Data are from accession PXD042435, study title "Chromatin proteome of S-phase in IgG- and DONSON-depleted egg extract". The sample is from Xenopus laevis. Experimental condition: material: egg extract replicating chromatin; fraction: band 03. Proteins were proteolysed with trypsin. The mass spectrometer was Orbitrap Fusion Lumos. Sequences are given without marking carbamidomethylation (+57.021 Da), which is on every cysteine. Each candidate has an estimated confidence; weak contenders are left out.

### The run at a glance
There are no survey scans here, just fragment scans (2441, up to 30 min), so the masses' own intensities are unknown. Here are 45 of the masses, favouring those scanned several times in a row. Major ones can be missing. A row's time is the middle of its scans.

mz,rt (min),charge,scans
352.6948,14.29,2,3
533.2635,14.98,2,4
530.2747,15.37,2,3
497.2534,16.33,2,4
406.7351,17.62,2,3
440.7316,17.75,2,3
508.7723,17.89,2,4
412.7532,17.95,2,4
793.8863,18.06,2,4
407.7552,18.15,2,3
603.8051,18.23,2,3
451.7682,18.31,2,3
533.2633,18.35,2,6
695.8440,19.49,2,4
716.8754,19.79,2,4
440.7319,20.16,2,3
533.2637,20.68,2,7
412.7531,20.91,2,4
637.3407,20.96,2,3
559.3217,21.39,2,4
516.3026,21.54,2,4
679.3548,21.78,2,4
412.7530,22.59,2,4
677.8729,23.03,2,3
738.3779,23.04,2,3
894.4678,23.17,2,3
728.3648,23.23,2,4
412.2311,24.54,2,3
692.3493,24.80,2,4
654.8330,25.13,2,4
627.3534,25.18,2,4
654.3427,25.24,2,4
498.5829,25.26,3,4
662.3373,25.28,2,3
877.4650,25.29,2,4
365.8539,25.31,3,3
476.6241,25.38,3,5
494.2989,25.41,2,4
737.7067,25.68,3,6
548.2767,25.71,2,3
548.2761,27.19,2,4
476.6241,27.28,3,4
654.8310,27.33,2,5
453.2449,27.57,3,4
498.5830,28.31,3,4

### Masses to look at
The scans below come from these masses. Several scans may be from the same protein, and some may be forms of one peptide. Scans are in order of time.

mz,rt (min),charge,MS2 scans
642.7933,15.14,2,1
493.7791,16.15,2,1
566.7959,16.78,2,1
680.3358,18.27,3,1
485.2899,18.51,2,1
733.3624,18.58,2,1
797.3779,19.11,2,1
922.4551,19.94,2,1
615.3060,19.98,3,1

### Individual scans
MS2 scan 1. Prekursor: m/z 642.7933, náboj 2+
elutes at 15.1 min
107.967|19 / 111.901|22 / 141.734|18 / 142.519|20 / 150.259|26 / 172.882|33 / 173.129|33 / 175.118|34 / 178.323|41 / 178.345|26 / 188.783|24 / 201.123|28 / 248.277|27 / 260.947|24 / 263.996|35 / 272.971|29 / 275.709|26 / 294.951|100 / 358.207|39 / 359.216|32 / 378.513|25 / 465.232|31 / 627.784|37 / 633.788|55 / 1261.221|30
Leading candidate: no peptide assigned

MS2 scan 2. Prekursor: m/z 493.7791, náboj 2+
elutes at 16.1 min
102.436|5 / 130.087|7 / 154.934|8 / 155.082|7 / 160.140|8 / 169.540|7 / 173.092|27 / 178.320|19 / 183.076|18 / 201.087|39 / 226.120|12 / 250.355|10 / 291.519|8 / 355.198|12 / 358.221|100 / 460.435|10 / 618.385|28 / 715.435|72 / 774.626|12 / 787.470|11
Leading candidate: EAAPGSIITK, strong
From: Protein ELYS (XELAEV_18029035mg, A0A974CRE8)
What each peak is: 130.087 y1-NH3, 155.082 int(PG), 173.092 a2, 183.076 b2-H2O, 201.087 b2, 226.120 int(APG), 355.198 int(PGSI), 358.221 y7²⁺, 618.385 y6, 715.435 y7

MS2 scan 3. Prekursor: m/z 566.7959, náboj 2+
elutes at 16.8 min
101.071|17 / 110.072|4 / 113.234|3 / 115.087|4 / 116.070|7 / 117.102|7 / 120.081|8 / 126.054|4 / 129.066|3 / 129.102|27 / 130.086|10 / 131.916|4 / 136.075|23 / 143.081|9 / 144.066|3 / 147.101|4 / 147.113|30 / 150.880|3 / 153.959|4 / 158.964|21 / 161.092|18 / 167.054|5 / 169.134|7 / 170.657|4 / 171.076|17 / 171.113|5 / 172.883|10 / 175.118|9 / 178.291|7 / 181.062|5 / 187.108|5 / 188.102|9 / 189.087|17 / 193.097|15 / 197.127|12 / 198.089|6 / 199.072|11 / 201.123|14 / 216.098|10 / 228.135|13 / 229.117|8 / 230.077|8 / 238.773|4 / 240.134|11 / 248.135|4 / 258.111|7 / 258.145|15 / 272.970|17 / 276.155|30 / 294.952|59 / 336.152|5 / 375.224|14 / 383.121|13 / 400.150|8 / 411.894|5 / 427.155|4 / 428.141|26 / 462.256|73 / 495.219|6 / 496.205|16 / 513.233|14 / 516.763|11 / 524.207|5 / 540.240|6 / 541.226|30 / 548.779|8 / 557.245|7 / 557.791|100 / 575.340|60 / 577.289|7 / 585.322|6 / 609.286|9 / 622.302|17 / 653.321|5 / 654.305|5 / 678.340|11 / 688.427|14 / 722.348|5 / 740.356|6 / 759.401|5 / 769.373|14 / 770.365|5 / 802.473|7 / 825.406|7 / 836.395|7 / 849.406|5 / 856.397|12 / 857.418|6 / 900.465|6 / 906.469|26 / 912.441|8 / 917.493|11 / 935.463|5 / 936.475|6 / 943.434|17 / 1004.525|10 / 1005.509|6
Leading candidate: QSDNIISVEK, very strong
From: Protein ELYS (XELAEV_18029035mg, A0A974CRE8)
What each peak is: 101.071 a1, 129.102 y1-H2O, 130.086 y1-NH3, 147.113 y1, 187.108 int(SV), 188.102 a2, 198.089 b2-H2O, 199.072 b2-NH3, 201.123 int(IS), 216.098 b2, 228.135 int(NI), 229.117 int(VE), 230.077 int(DN), 258.145 y2-H2O, 276.155 y2, 375.224 y3, 427.155 b4-H2O, 428.141 b4-NH3, 462.256 y4, 540.240 b5-H2O, 541.226 b5-NH3, 557.791 precursor-H2O²⁺, 575.340 y5, 653.321 b6-H2O, 654.305 b6-NH3, 688.427 y6, 740.356 b7-H2O, 802.473 y7, 900.465 y8-NH3, 917.493 y8, 1004.525 y9

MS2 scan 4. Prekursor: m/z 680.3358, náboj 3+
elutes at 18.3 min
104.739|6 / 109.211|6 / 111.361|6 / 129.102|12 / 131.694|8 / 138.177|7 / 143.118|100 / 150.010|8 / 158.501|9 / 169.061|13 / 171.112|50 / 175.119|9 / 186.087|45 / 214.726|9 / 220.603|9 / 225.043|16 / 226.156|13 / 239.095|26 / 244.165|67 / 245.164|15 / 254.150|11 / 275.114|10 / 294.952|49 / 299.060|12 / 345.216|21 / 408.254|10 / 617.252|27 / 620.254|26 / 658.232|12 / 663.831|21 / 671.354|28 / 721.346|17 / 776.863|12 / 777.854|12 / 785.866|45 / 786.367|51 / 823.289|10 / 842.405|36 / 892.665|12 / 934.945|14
Leading candidate: GIGQIEDTGETEHEVVTPK, strong
From: Protein ELYS (XELAEV_18029035mg, A0A974CRE8)
What each peak is: 129.102 y1-H2O, 143.118 a2, 171.112 b2, 186.087 int(GQ), 226.156 y2-H2O, 244.165 y2, 345.216 y3, 663.831 y12²⁺, 721.346 y13²⁺, 776.863 y14-H2O²⁺, 785.866 y14²⁺, 786.367 y14²⁺ 13C, 842.405 y15²⁺, 934.945 y17²⁺

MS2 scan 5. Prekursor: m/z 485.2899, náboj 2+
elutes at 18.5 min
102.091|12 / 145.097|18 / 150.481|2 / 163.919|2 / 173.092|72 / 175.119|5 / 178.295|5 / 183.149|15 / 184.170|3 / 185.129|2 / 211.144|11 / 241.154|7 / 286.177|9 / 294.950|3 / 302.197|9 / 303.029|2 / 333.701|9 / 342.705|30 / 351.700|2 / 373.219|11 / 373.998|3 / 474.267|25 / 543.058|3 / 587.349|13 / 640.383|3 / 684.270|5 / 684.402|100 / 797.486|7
Leading candidate: TALPLTPTR, very strong
From: Protein ELYS (XELAEV_18029035mg, A0A974CRE8)
What each peak is: 145.097 a2, 173.092 b2, 175.119 y1, 183.149 int(LP-CO), 185.129 int(AL), 211.144 int(LP), 286.177 b3, 333.701 y6-H2O²⁺, 342.705 y6²⁺, 373.219 y3, 474.267 y4, 587.349 y5, 684.402 y6, 797.486 y7

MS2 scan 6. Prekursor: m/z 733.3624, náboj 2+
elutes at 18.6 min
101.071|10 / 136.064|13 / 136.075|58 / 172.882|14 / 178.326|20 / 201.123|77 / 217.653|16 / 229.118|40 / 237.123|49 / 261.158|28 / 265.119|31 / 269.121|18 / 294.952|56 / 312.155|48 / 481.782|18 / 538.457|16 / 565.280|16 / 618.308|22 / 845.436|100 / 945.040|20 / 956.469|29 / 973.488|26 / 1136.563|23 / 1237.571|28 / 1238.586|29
Leading candidate: EVTYQGAVDLENK, very strong
From: Protein ELYS (XELAEV_18029035mg, A0A974CRE8)
What each peak is: 101.071 Imm-Q, 136.075 Imm-Y, 201.123 a2, 229.118 b2, 237.123 int(TY-CO), 261.158 y2, 265.119 int(TY), 312.155 b3-H2O, 618.308 y5, 845.436 y8, 956.469 y9-NH3, 973.488 y9, 1136.563 y10

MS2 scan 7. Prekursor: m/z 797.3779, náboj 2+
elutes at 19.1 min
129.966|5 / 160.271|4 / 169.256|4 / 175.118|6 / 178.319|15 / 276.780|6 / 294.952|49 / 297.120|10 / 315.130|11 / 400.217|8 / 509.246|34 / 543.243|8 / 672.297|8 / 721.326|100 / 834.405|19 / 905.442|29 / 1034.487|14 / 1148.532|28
Leading candidate: SGTSLNEAIPDGYNR, very strong
From: Protein ELYS (XELAEV_18029035mg, A0A974CRE8)
What each peak is: 175.118 y1, 315.130 b4-H2O, 509.246 y4, 543.243 b6-NH3, 721.326 y6, 834.405 y7, 905.442 y8, 1034.487 y9, 1148.532 y10

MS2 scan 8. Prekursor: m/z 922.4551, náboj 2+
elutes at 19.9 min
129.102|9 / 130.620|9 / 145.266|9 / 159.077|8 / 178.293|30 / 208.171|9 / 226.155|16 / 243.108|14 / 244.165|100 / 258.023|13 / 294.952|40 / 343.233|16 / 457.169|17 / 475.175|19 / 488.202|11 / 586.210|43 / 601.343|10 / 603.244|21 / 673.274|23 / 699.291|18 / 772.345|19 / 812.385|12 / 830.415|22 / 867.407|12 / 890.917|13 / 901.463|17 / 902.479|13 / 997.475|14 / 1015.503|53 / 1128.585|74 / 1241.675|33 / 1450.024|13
Leading candidate: TGSDNQIINATEEQVPK, very strong
From: Protein ELYS (XELAEV_18029035mg, A0A974CRE8)
What each peak is: 129.102 y1-H2O, 159.077 b2, 226.155 y2-H2O, 243.108 int(NQ), 244.165 y2, 343.233 y3, 457.169 b5-H2O, 475.175 b5, 586.210 b6-NH3, 603.244 b6, 699.291 b7-NH3, 812.385 b8-NH3, 830.415 y7, 901.463 y8, 997.475 b10-NH3, 1015.503 y9, 1128.585 y10, 1241.675 y11

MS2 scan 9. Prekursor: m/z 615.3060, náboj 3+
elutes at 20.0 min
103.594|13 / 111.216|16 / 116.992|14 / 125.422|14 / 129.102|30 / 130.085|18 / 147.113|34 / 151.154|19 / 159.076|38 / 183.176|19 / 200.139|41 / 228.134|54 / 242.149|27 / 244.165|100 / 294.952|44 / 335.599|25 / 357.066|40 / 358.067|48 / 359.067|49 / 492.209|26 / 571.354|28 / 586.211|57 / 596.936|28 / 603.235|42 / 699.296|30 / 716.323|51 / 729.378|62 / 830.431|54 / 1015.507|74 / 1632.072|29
Same neutral mass as scan 8, in a different charge state and at about the same time. The peaks in common include scan 8's b2, b6, y2, y7 and y9.
Leading candidate: TGSDNQIINATEEQVPK, very strong
From: Protein ELYS (XELAEV_18029035mg, A0A974CRE8)
What each peak is: 129.102 y1-H2O, 130.085 y1-NH3, 147.113 y1, 159.076 b2, 200.139 int(IN-CO), 228.134 int(IN), 242.149 int(QI), 244.165 y2, 586.211 b6-NH3, 603.235 b6, 699.296 b7-NH3, 716.323 b7, 729.378 y6, 830.431 y7, 1015.507 y9

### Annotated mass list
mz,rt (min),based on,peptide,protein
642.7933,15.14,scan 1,not assigned,-
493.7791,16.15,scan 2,EAAPGSIITK,Protein ELYS (A0A974CRE8)
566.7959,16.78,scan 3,QSDNIISVEK,Protein ELYS (A0A974CRE8)
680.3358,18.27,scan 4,GIGQIEDTGETEHEVVTPK,Protein ELYS (A0A974CRE8)
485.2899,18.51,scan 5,TALPLTPTR,Protein ELYS (A0A974CRE8)
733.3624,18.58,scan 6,EVTYQGAVDLENK,Protein ELYS (A0A974CRE8)
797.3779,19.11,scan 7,SGTSLNEAIPDGYNR,Protein ELYS (A0A974CRE8)
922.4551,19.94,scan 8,TGSDNQIINATEEQVPK,Protein ELYS (A0A974CRE8)
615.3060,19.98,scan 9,TGSDNQIINATEEQVPK,Protein ELYS (A0A974CRE8)

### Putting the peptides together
- Scans 2, 3, 4, 5, 6, 7, 8 and 9: 7 peptides of Protein ELYS (XELAEV_18029035mg, A0A974CRE8). These scans cover residues 503-517, 641-653, 1032-1041, 1678-1687, 1833-1841, 1854-1872 and 1914-1930 of its 2201 residues.